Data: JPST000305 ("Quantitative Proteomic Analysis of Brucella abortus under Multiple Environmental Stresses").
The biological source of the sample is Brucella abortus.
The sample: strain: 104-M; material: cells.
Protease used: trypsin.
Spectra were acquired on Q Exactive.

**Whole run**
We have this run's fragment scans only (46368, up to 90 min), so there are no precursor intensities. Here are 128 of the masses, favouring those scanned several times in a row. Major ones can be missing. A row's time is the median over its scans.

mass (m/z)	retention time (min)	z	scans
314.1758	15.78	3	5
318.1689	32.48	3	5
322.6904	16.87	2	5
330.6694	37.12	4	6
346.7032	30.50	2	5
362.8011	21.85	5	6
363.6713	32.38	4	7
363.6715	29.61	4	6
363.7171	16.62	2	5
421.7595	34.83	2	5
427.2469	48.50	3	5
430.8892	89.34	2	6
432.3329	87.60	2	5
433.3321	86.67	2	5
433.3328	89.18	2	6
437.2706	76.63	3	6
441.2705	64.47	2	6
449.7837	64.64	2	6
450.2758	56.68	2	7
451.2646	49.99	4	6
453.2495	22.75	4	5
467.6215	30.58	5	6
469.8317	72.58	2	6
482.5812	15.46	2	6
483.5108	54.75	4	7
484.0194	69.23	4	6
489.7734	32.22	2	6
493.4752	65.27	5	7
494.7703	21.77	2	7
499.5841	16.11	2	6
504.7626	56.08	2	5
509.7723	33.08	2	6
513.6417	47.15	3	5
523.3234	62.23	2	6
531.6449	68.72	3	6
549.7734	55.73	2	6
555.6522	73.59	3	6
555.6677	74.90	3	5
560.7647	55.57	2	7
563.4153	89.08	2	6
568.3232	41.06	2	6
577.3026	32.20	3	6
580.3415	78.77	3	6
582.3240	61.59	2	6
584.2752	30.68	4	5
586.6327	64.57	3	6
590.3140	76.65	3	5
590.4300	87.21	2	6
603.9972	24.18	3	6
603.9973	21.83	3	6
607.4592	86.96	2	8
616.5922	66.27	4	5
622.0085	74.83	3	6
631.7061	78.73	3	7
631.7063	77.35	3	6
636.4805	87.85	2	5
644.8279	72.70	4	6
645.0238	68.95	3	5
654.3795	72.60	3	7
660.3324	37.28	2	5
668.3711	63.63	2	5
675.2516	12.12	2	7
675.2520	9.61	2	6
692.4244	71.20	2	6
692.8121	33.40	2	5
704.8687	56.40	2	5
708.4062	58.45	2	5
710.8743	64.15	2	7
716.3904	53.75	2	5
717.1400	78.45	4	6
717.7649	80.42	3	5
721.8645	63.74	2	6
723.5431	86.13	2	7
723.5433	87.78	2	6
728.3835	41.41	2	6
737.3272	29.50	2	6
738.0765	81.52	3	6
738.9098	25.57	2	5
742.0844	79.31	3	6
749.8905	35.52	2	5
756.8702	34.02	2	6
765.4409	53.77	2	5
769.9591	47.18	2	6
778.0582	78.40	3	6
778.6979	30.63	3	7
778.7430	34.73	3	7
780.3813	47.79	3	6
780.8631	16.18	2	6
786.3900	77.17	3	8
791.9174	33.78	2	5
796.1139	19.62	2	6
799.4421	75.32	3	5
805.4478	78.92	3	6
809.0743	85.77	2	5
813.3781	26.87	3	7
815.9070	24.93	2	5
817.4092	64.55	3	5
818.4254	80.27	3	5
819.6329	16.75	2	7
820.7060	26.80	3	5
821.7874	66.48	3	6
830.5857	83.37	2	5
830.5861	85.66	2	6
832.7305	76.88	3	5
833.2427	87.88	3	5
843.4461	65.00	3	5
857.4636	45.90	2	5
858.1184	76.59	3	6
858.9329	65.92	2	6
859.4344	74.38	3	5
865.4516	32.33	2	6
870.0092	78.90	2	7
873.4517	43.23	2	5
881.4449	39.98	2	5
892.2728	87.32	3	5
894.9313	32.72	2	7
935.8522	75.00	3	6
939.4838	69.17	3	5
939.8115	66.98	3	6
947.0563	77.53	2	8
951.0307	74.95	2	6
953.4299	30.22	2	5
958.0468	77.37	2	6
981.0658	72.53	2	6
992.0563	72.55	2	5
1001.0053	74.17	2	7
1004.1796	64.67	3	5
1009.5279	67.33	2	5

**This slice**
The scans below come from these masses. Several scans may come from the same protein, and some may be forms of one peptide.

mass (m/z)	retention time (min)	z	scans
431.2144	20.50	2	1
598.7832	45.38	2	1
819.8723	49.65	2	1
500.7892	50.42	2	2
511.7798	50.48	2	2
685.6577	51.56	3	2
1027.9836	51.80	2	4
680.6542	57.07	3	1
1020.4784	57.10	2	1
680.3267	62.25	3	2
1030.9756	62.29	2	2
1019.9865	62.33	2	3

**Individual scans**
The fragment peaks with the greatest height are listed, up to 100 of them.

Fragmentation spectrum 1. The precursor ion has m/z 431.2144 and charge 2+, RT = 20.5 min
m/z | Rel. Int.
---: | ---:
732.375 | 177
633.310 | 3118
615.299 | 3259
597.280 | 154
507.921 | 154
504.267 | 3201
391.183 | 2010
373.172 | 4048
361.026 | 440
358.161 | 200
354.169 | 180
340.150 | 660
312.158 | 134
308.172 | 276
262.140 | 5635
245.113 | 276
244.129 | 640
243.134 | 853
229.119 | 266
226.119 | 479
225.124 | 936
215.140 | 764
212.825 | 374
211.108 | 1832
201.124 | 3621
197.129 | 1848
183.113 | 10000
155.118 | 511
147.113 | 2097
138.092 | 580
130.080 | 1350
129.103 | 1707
Likeliest peptide: EVELEDK
Certainty: 99%
Close rivals: none close
Fragment annotation:
y1: 147.113
y2: 262.140
y3: 391.183
y4: 504.267
y5: 633.310
y6: 732.375
b2: 229.119
b3: 358.161
y1-H2O: 129.103
y2-H2O: 244.129
y2-NH3: 245.113
y3-H2O: 373.172
y5-H2O: 615.299
b2-H2O: 211.108
b3-H2O: 340.150
a2: 201.124
int EL-CO: 215.140
int EL-H2O: 225.124
int EL: 243.134

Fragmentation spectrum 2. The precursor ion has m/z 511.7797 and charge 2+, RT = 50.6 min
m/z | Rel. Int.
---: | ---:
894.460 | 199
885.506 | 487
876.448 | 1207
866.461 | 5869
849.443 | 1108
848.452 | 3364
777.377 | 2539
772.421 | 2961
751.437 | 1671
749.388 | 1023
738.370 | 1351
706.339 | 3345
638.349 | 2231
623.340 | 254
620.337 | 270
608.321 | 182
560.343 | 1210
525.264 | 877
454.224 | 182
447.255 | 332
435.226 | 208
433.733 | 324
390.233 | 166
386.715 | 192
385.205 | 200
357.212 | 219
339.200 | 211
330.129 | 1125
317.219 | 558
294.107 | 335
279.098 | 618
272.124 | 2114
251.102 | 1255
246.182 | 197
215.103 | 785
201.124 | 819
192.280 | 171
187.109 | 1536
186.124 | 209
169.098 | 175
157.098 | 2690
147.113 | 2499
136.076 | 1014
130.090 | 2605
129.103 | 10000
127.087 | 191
Likeliest peptide: GVDILADAVK + a sodium ion in place of a proton (+21.982 Da) (site open)
Certainty: 90%
Close rivals: none close
Fragment annotation:
y1: 147.113
y2: 246.182
y3: 317.219
y4: 454.224
y5: 525.264
y6: 638.349
y7: 751.437
y8: 866.461
y8++: 433.733
b2: 157.098
b3: 272.124
b4: 385.205
b7: 706.339
b8: 777.377
b9: 876.448
y6-H2O: 620.337
y8-H2O: 848.452
y8-NH3: 849.443
a2: 129.103
a4: 357.212
int VD-CO: 187.109
int VD: 215.103

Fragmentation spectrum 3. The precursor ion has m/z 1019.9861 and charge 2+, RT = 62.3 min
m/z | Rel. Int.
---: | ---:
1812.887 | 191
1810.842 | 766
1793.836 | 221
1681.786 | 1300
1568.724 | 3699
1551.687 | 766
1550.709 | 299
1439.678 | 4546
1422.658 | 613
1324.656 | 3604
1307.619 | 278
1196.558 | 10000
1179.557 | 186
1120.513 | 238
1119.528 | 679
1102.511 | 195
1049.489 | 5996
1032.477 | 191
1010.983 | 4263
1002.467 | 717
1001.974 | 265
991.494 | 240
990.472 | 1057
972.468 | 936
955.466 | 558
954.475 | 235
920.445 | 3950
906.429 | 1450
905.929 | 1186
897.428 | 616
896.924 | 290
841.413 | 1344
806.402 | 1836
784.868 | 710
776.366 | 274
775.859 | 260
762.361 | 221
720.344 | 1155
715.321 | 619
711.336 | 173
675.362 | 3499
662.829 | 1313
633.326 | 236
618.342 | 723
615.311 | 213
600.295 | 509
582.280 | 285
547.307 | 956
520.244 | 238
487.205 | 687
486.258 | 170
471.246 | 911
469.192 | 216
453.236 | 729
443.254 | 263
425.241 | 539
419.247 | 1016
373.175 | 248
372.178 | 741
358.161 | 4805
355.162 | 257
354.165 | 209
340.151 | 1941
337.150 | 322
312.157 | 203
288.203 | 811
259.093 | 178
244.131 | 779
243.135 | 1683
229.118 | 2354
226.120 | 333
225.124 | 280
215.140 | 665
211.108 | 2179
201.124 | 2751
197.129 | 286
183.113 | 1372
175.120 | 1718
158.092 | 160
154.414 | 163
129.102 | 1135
Relative to scan 1, this peptide measures about 1177.54 Da heavier. Recurring here: scan 1's b2 and b3. Moved by the same mass: that scan's y1 to 1324.656 (y11 here), y2 to 1439.678 (y12 here), y3 to 1568.724 (y13 here), y4 to 1681.786 (y14 here), y5 to 1810.842 (y15 here).
Likeliest peptide: EVELEDKFENMGAQMLR
Certainty: 99%
Close rivals: none close
Fragment annotation:
y1: 175.120
y2: 288.203
y3: 419.247
y4: 547.307
y5: 618.342
y6: 675.362
y7: 806.402
y8: 920.445
y9: 1049.489
y10: 1196.558
y11: 1324.656
y11++: 662.829
y12: 1439.678
y12++: 720.344
y13: 1568.724
y13++: 784.868
y14: 1681.786
y14++: 841.413
y15: 1810.842
y15++: 905.929
y16++: 955.466
b2: 229.118
b3: 358.161
b4: 471.246
b5: 600.295
b6: 715.321
b8: 990.472
b9: 1119.528
y1-NH3: 158.092
y11-NH3: 1307.619
y12-NH3: 1422.658
y12-H2O++: 711.336
y13-H2O: 1550.709
y13-NH3: 1551.687
y13-H2O++: 775.859
y15-NH3: 1793.836
y15-H2O++: 896.924
b2-H2O: 211.108
b3-H2O: 340.151
b4-H2O: 453.236
b5-H2O: 582.280
b8-H2O: 972.468
b9-NH3: 1102.511
a2: 201.124
a4: 443.254
precursor-H2O++: 1010.983
int EL-CO: 215.140
int EL-H2O: 225.124
int EL: 243.135
int DK: 244.131
int ELE-H2O: 354.165
int EDK-H2O: 355.162
int ELE: 372.178
int EDK: 373.175
int LEDK: 486.258
int ELED: 487.205
int EDKF: 520.244
y13-H2O++ M+1: 776.366
y15-H2O++ M+1: 897.428
y15++ M+1: 906.429

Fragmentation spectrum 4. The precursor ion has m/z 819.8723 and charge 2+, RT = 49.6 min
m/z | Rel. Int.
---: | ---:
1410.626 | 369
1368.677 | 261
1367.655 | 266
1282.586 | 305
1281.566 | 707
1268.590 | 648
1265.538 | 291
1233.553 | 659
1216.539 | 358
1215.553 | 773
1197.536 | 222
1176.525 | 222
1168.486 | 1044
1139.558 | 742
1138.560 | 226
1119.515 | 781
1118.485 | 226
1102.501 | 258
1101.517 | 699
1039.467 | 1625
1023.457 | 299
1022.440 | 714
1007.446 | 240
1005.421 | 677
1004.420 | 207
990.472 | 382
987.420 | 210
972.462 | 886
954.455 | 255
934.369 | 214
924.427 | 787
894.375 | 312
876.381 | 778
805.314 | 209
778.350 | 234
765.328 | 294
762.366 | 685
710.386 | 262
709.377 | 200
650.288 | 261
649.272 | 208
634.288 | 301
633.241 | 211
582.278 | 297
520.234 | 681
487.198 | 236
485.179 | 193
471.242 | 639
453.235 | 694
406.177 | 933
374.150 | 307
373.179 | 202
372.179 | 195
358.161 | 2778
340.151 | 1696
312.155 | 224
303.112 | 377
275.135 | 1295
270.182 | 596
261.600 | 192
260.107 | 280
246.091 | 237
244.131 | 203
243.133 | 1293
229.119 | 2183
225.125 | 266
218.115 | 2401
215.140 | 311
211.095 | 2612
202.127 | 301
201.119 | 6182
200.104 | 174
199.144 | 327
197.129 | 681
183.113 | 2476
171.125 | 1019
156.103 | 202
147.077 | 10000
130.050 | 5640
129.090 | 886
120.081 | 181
Compared with scan 3, the neutral mass is about 400.23 Da lighter. Recurring here: that scan's b2, b3, b4, b8 and b9. Shifted by that mass: scan 3's y4 to 147.077 (y1 here), y5 to 218.115 (y2 here), y6 to 275.135 (y3 here), y7 to 406.177 (y4 here), y9 to 649.272 (y6 here).
Likeliest peptide: EVELEDKFENMGAQ
Certainty: 99%
Close rivals: none close
Fragment annotation:
y1: 147.077
y2: 218.115
y3: 275.135
y4: 406.177
y6: 649.272
y8: 924.427
y9: 1039.467
y9++: 520.234
y10: 1168.486
y11: 1281.566
y12: 1410.626
b2: 229.119
b3: 358.161
b4: 471.242
b8: 990.472
b9: 1119.515
b10: 1233.553
y1-NH3: 130.050
y2-H2O: 200.104
y9-NH3: 1022.440
b3-H2O: 340.151
b4-H2O: 453.235
b5-H2O: 582.278
b8-H2O: 972.462
b9-H2O: 1101.517
b9-NH3: 1102.501
b10-H2O: 1215.553
b10-NH3: 1216.539
int EL-CO: 215.140
int EL-H2O: 225.125
int EL: 243.133
int DK: 244.131
int NM: 246.091
int MGA: 260.107
int NMG: 303.112
int ELE: 372.179
int NMGA: 374.150
F immonium: 120.081

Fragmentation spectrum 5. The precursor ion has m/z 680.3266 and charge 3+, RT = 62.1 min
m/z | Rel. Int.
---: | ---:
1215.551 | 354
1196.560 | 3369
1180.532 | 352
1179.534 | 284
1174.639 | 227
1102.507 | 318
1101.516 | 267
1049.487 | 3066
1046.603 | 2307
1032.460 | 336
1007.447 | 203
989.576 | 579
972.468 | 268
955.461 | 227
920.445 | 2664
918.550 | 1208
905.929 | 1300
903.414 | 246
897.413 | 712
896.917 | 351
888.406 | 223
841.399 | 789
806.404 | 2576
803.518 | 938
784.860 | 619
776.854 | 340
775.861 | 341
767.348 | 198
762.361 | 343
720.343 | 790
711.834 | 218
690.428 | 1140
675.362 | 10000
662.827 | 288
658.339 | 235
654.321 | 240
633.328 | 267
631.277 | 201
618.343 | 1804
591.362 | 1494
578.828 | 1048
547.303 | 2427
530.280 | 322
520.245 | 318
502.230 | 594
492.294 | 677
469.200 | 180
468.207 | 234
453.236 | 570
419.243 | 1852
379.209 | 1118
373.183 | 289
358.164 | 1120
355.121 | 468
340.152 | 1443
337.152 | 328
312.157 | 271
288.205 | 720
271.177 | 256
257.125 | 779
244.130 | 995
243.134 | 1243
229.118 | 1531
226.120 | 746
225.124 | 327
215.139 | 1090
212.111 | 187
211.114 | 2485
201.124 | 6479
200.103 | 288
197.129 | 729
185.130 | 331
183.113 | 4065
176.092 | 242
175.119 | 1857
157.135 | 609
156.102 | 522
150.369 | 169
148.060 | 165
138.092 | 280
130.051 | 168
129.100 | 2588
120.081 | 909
The same neutral mass as scan 3, at another charge and at about the same time. The peaks in common include that scan's y9, y10, y11++, y12++, y13++, y14++, y15++ and y16++.
Likeliest peptide: EVELEDKFENMGAQMLR
Certainty: 99%
Close rivals: none close
Fragment annotation:
y1: 175.119
y2: 288.205
y3: 419.243
y4: 547.303
y5: 618.343
y6: 675.362
y7: 806.404
y8: 920.445
y9: 1049.487
y10: 1196.560
y11++: 662.827
y12++: 720.343
y13++: 784.860
y14++: 841.399
y15++: 905.929
y16++: 955.461
b2: 229.118
b3: 358.164
y2-NH3: 271.177
y4-NH3: 530.280
y6-NH3: 658.339
y8-NH3: 903.414
y9-NH3: 1032.460
y10-NH3: 1179.534
y11-NH3++: 654.321
y12-NH3++: 711.834
y13-H2O++: 775.861
y15-H2O++: 896.917
y15-NH3++: 897.413
b3-H2O: 340.152
b4-H2O: 453.236
b8-H2O: 972.468
b9-H2O: 1101.516
b9-NH3: 1102.507
b10-H2O: 1215.551
a2: 201.124
int AQ: 200.103
int EL-CO: 215.139
int EL-H2O: 225.124
int EL: 243.134
int DK: 244.130
int GAQ: 257.125
int EDKF: 520.245
F immonium: 120.081
y10-NH3 M+1: 1180.532

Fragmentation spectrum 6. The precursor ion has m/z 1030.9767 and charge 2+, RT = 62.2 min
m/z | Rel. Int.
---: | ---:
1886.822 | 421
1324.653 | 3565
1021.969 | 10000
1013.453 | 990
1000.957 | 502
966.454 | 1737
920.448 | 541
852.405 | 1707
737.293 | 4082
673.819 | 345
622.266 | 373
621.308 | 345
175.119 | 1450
Likeliest peptide: none found

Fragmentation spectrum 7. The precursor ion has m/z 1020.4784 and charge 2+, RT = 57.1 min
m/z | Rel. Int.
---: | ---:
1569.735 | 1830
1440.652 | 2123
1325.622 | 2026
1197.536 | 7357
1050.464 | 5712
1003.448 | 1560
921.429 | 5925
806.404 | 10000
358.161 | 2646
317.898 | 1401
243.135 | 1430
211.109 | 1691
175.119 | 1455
Relative to scan 5, the neutral mass is about 0.98 Da heavier. Shared peaks include that scan's b3, y1 and y7. Shifted by that mass: scan 5's y8 to 921.429, y9 to 1050.464, y10 to 1197.536.
Likeliest peptide: EVELEDKFEN(+0.98)MGAQMLR
Certainty: 98%
Close rivals: none close
Fragment annotation:
y1: 175.119
y7: 806.404
y8: 921.429
y9: 1050.464
y10: 1197.536
y11: 1325.622
y12: 1440.652
b3: 358.161
b2-H2O: 211.109
int EL: 243.135

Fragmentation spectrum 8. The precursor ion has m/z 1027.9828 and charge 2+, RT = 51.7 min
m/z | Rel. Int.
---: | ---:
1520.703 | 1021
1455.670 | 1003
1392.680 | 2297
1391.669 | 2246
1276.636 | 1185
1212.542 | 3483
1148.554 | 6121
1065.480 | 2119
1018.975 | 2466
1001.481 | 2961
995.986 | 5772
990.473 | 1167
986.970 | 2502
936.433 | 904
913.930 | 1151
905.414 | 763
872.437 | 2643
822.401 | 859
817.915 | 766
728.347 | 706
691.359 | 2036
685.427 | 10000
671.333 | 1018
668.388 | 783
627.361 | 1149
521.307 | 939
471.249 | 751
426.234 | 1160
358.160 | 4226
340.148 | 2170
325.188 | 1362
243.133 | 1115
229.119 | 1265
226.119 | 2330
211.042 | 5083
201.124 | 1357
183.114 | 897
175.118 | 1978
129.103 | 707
Against scan 5, this peptide measures about 15.99 Da heavier. Shared peaks include that scan's b2, b3 and y1. Moved by the same mass: scan 5's y6 to 691.359, y7 to 822.401, y8 to 936.433, y9 to 1065.480, y10 to 1212.542.
Likeliest peptide: EVELEDKFENMGAQM(+15.99)LR
Certainty: 95%
Close rivals: none close
Fragment annotation:
y1: 175.118
y6: 691.359
y7: 822.401
y8: 936.433
y9: 1065.480
y10: 1212.542
y12: 1455.670
y12++: 728.347
y15++: 913.930
b2: 229.119
b3: 358.160
b4: 471.249
b8: 990.473
y6-CH4SO: 627.361
y8-CH4SO: 872.437
y9-CH4SO: 1001.481
y10-CH4SO: 1148.554
y12-CH4SO: 1391.669
y15-NH3++: 905.414
b3-H2O: 340.148
a2: 201.124
precursor-CH4SO++: 995.986
precursor-H2O++: 1018.975
y12-CH4SO M+1: 1392.680

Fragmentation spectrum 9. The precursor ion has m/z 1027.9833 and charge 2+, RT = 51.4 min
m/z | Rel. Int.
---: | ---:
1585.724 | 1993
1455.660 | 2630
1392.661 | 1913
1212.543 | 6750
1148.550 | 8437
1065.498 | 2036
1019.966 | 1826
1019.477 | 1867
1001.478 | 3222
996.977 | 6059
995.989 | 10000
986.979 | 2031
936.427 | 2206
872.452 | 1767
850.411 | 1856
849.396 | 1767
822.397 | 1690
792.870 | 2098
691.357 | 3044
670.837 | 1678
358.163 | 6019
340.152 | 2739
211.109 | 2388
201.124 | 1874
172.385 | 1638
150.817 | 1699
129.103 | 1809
The same precursor as scan 8 and at about the same time. Shared peaks include that scan's b3, y6, y7, y8, y9, y10 and y12.
Likeliest peptide: EVELEDKFENMGAQM(+15.99)LR
Certainty: 98%
Close rivals: none close
Fragment annotation:
y6: 691.357
y7: 822.397
y8: 936.427
y9: 1065.498
y10: 1212.543
y11++: 670.837
y12: 1455.660
y13++: 792.870
y14++: 849.396
b3: 358.163
y9-CH4SO: 1001.478
y10-CH4SO: 1148.550
b2-H2O: 211.109
b3-H2O: 340.152
a2: 201.124
precursor-NH3++: 1019.477

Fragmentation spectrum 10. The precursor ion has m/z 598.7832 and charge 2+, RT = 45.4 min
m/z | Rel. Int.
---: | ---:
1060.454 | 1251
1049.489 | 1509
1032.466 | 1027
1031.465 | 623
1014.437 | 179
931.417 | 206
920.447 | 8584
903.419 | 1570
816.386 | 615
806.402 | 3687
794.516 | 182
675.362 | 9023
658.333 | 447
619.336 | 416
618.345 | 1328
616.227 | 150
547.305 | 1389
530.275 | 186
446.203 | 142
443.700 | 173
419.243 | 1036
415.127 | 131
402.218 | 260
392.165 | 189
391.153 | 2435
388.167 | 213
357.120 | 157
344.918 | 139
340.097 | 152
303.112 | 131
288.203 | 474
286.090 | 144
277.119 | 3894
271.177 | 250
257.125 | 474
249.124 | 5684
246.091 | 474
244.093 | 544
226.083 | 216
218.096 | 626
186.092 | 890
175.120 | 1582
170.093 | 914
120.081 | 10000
Compared with scan 3, the neutral mass is about 842.41 Da lighter. The peaks in common include that scan's y2, y3, y4, y5, y6, y7, y8 and y9. Shifted by that mass: scan 3's b9 to 277.119 (b2 here).
Likeliest peptide: FENMGAQMLR
Certainty: 99%
Close rivals: none close
Fragment annotation:
y1: 175.120
y2: 288.203
y3: 419.243
y4: 547.305
y5: 618.345
y6: 675.362
y7: 806.402
y8: 920.447
y9: 1049.489
b2: 277.119
y2-NH3: 271.177
y3-NH3: 402.218
y4-NH3: 530.275
y6-NH3: 658.333
y8-NH3: 903.419
y9-NH3: 1032.466
a2: 249.124
int NM-CO: 218.096
int EN-H2O: 226.083
int EN: 244.093
int NM: 246.091
int GAQ: 257.125
int NMG: 303.112
int MGAQ: 388.167
F immonium: 120.081

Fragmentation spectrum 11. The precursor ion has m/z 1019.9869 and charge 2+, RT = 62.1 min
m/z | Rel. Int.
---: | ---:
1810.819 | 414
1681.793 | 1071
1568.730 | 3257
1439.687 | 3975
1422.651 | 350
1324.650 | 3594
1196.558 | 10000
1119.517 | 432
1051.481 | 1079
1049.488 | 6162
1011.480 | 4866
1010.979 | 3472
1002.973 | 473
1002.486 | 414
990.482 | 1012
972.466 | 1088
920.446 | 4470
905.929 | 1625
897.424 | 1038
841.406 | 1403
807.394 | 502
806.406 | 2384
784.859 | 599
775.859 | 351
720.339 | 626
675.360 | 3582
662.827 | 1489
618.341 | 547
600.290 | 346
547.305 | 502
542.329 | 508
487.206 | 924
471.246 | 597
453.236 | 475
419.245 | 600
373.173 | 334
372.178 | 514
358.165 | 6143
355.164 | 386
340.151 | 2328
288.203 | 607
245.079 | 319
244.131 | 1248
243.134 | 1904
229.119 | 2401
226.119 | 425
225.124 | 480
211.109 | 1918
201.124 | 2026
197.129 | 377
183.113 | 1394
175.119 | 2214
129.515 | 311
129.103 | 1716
The same neutral mass as scan 5, in a different charge state and at about the same time. The peaks in common include that scan's y8, y9, y10, y11++, y12++, y13++, y14++ and y15++.
Likeliest peptide: EVELEDKFENMGAQMLR
Certainty: 99%
Close rivals: none close
Fragment annotation:
y1: 175.119
y2: 288.203
y3: 419.245
y4: 547.305
y5: 618.341
y6: 675.360
y7: 806.406
y8: 920.446
y9: 1049.488
y10: 1196.558
y11: 1324.650
y11++: 662.827
y12: 1439.687
y12++: 720.339
y13: 1568.730
y13++: 784.859
y14: 1681.793
y14++: 841.406
y15++: 905.929
b2: 229.119
b3: 358.165
b4: 471.246
b5: 600.290
b8: 990.482
b9: 1119.517
y12-NH3: 1422.651
y13-H2O++: 775.859
y15-NH3++: 897.424
b2-H2O: 211.109
b3-H2O: 340.151
b4-H2O: 453.236
b8-H2O: 972.466
a2: 201.124
precursor-H2O++: 1010.979
precursor-NH3++: 1011.480
int EL-H2O: 225.124
int EL: 243.134
int DK: 244.131
int ED: 245.079
int EDK-H2O: 355.164
int ELE: 372.178
int EDK: 373.173
int ELED: 487.206

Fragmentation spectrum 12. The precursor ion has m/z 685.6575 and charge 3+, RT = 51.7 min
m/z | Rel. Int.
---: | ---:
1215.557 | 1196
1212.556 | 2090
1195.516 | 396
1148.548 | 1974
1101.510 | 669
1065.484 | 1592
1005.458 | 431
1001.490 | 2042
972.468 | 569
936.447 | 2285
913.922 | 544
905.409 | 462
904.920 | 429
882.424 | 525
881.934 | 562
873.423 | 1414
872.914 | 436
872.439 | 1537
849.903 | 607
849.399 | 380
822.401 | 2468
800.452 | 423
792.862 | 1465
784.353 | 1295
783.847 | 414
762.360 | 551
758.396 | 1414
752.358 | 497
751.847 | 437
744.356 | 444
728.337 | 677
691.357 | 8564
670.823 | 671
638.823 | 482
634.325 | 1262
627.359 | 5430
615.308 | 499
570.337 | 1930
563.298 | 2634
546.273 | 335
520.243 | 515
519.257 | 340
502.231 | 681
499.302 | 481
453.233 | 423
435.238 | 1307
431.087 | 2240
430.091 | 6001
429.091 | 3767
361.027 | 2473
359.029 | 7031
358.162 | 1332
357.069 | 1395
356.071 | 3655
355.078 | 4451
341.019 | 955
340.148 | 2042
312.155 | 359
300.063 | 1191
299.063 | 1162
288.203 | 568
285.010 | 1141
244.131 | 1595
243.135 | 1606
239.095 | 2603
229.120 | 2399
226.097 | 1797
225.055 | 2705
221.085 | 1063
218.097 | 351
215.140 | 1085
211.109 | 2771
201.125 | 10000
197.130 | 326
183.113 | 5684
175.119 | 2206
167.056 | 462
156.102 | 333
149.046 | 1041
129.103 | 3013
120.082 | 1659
The same neutral mass as scan 8, at another charge and at about the same time. Recurring here: that scan's y1, y6, y7, y8, y9, y10, y12++ and y15++.
Likeliest peptide: EVELEDKFENMGAQM(+15.99)LR
Certainty: 99%
Close rivals: none close
Fragment annotation:
y1: 175.119
y2: 288.203
y3: 435.238
y4: 563.298
y5: 634.325
y6: 691.357
y7: 822.401
y8: 936.447
y9: 1065.484
y10: 1212.556
y11++: 670.823
y12++: 728.337
y13++: 792.862
y14++: 849.399
y15++: 913.922
b2: 229.120
b3: 358.162
y4-CH4SO: 499.302
y4-NH3: 546.273
y5-CH4SO: 570.337
y6-CH4SO: 627.359
y7-CH4SO: 758.396
y8-CH4SO: 872.439
y9-CH4SO: 1001.490
y10-CH4SO: 1148.548
y10-NH3: 1195.516
y11-CH4SO++: 638.823
y13-H2O++: 783.847
y13-NH3++: 784.353
y15-H2O++: 904.920
y15-NH3++: 905.409
b2-H2O: 211.109
b3-H2O: 340.148
b4-H2O: 453.233
b8-H2O: 972.468
b9-H2O: 1101.510
b10-H2O: 1215.557
a2: 201.125
int KFEN: 519.257
int EDKF: 520.243
F immonium: 120.082
y14++ M+1: 849.903

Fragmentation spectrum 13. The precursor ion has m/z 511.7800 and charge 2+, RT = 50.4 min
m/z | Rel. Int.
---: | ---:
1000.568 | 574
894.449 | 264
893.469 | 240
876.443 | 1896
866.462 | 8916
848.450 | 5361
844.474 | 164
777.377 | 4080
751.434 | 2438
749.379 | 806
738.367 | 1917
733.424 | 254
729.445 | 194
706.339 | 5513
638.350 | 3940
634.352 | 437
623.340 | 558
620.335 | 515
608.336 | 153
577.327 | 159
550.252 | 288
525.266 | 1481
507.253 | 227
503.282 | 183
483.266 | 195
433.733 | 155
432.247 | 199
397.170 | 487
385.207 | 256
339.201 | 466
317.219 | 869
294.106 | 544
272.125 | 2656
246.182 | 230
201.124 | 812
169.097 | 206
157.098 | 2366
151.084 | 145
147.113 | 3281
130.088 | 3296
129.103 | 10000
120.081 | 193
Same precursor as scan 2 and at about the same time. The peaks in common include that scan's y1, y2, y3, y5, y6, y7, y8 and y8++.
Likeliest peptide: GVDILADAVK with a sodium ion in place of a proton (+21.982 Da) (unlocalised)
Certainty: 90%
Close rivals: none close
Fragment annotation:
y1: 147.113
y2: 246.182
y3: 317.219
y5: 525.266
y6: 638.350
y7: 751.434
y8: 866.462
y8++: 433.733
y9++: 483.266
b2: 157.098
b3: 272.125
b4: 385.207
b7: 706.339
b8: 777.377
b9: 876.443
y1-NH3: 130.088
y5-H2O: 507.253
y6-H2O: 620.335
y7-H2O: 733.424
y8-H2O: 848.450
a2: 129.103
a8: 749.379

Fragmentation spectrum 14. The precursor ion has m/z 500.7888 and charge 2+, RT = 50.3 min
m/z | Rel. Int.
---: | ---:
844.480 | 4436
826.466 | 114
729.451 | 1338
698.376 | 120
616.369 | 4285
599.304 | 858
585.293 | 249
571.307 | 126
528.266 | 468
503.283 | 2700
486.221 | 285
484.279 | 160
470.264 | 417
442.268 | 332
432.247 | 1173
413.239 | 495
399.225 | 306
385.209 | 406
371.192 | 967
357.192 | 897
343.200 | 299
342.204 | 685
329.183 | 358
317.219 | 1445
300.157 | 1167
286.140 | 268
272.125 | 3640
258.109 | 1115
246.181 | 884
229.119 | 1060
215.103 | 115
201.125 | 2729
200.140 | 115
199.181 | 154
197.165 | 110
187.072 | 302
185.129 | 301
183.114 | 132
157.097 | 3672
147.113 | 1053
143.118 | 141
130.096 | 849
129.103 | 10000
Against scan 2, the neutral mass is about 21.98 Da lighter. The peaks in common include that scan's b2, b3, b4, y1, y2 and y3. Shifted by that mass: scan 2's y4 to 432.247, y5 to 503.283, y6 to 616.369, y7 to 729.451, y8 to 844.480.
Likeliest peptide: GVDILADAVK
Certainty: 99%
Close rivals: none close
Fragment annotation:
y1: 147.113
y2: 246.181
y3: 317.219
y4: 432.247
y5: 503.283
y6: 616.369
y7: 729.451
y8: 844.480
b2: 157.097
b3: 272.125
b4: 385.209
y8-H2O: 826.466
a2: 129.103
int LA: 185.129
int AD: 187.072
int DI-CO: 201.125
int VD: 215.103
int DI: 229.119
int ADA: 258.109
int DAV: 286.140
int LAD: 300.157
int DIL: 342.204
int LADA: 371.192
int DILA: 413.239

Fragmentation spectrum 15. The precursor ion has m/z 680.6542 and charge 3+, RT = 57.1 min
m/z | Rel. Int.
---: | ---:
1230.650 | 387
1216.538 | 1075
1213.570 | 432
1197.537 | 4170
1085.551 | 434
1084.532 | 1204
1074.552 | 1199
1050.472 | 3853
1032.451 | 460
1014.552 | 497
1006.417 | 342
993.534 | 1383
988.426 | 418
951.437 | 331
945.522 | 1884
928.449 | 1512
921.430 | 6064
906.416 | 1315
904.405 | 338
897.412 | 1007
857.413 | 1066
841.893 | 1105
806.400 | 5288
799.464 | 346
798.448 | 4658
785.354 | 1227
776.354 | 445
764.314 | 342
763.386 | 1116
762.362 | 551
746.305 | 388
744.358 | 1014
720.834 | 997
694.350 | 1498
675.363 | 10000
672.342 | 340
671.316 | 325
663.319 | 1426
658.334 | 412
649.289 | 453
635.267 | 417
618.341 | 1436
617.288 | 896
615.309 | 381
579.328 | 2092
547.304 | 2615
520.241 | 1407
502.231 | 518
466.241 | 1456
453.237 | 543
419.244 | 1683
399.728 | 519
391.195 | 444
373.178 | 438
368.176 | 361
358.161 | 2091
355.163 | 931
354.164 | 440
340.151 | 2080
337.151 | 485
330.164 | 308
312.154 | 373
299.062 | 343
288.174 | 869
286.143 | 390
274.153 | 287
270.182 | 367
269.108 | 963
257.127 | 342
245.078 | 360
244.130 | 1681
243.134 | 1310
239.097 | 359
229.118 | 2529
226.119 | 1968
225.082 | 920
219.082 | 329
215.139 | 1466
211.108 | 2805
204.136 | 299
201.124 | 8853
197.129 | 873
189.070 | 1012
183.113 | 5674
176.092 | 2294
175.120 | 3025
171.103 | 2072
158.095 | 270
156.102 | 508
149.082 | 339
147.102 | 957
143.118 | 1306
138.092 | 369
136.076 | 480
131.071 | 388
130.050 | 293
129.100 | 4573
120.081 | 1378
The same neutral mass as scan 7, in a different charge state and at about the same time. Recurring here: scan 7's b3, y1, y7, y8, y9 and y10.
Likeliest peptide: EVELEDKFEN(+0.98)MGAQMLR
Certainty: 99%
Close rivals: none close
Fragment annotation:
y1: 175.120
y3: 419.244
y4: 547.304
y4++: 274.153
y5: 618.341
y6: 675.363
y7: 806.400
y8: 921.430
y9: 1050.472
y10: 1197.537
y11++: 663.319
y12++: 720.834
y13++: 785.354
y14++: 841.893
y15++: 906.416
b2: 229.118
b3: 358.161
y1-NH3: 158.095
y6-NH3: 658.334
y8-NH3: 904.405
y9-H2O: 1032.451
y13-H2O++: 776.354
y15-H2O++: 897.412
b2-H2O: 211.108
b3-H2O: 340.151
b4-H2O: 453.237
b10-H2O: 1216.538
a2: 201.124
a3: 330.164
int MG: 189.070
int EL-CO: 215.139
int EL: 243.134
int DK: 244.130
int ED: 245.078
int DKF: 391.195
int EDKF: 520.241
F immonium: 120.081

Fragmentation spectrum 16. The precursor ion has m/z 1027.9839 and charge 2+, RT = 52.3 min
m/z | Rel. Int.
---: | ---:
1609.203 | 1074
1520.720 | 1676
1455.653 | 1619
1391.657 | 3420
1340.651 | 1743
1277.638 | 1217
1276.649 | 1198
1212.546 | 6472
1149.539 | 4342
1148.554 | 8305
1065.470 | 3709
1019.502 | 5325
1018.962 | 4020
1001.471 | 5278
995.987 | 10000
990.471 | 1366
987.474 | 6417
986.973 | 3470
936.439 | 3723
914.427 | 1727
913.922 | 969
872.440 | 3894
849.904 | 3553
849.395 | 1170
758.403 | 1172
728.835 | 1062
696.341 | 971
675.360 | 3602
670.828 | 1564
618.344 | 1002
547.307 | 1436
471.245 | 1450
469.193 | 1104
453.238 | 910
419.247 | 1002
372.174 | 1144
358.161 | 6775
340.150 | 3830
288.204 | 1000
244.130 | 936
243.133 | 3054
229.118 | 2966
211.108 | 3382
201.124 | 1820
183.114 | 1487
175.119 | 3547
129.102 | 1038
The same precursor as scan 9. A modification may sit on another residue here, which would move the fragments between the two sites. Shared peaks include scan 9's b3, y8, y10, y11++, y12 and y14++.
Likeliest peptide: EVELEDKFENM(+15.99)GAQMLR
Certainty: 99%
Close rivals: none close
Fragment annotation:
y1: 175.119
y2: 288.204
y3: 419.247
y4: 547.307
y5: 618.344
y6: 675.360
y8: 936.439
y9: 1065.470
y10: 1212.546
y11: 1340.651
y11++: 670.828
y12: 1455.653
y14++: 849.395
y15++: 913.922
b2: 229.118
b3: 358.161
b4: 471.245
b8: 990.471
y7-CH4SO: 758.403
y8-CH4SO: 872.440
y10-CH4SO: 1148.554
y11-CH4SO: 1276.649
y13-CH4SO: 1520.720
b2-H2O: 211.108
b3-H2O: 340.150
b4-H2O: 453.238
a2: 201.124
precursor-CH4SO++: 995.987
precursor-H2O++: 1018.962
int EL: 243.133
int DK: 244.130
int ELE: 372.174
y15++ M+1: 914.427

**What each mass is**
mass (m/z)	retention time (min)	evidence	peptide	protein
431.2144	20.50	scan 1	EVELEDK	groEL
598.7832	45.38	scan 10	FENMGAQMLR	groEL
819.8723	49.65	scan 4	EVELEDKFENMGAQ	groEL
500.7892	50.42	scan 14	GVDILADAVK	groEL
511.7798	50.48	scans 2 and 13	GVDILADAVK with a sodium ion in place of a proton (+21.982 Da); the site is not settled	groEL
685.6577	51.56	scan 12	EVELEDKFENMGAQM(+15.99)LR	groEL
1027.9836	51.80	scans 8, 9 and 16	EVELEDKFENM(+15.99)GAQMLR	groEL
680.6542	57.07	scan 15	EVELEDKFEN(+0.98)MGAQMLR	groEL
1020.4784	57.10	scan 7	EVELEDKFEN(+0.98)MGAQMLR	groEL
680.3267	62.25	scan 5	EVELEDKFENMGAQMLR	groEL
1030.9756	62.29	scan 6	no label	-
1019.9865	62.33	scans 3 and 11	EVELEDKFENMGAQMLR	groEL

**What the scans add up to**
- Scans 1, 2, 3, 4, 5, 7, 8, 9, 10, 11, 12, 13, 14, 15 and 16: 5 peptides of Chaperonin GroEL (groEL, P0CB35). These scans cover residues 19-28 and 59-75 of its 546 residues.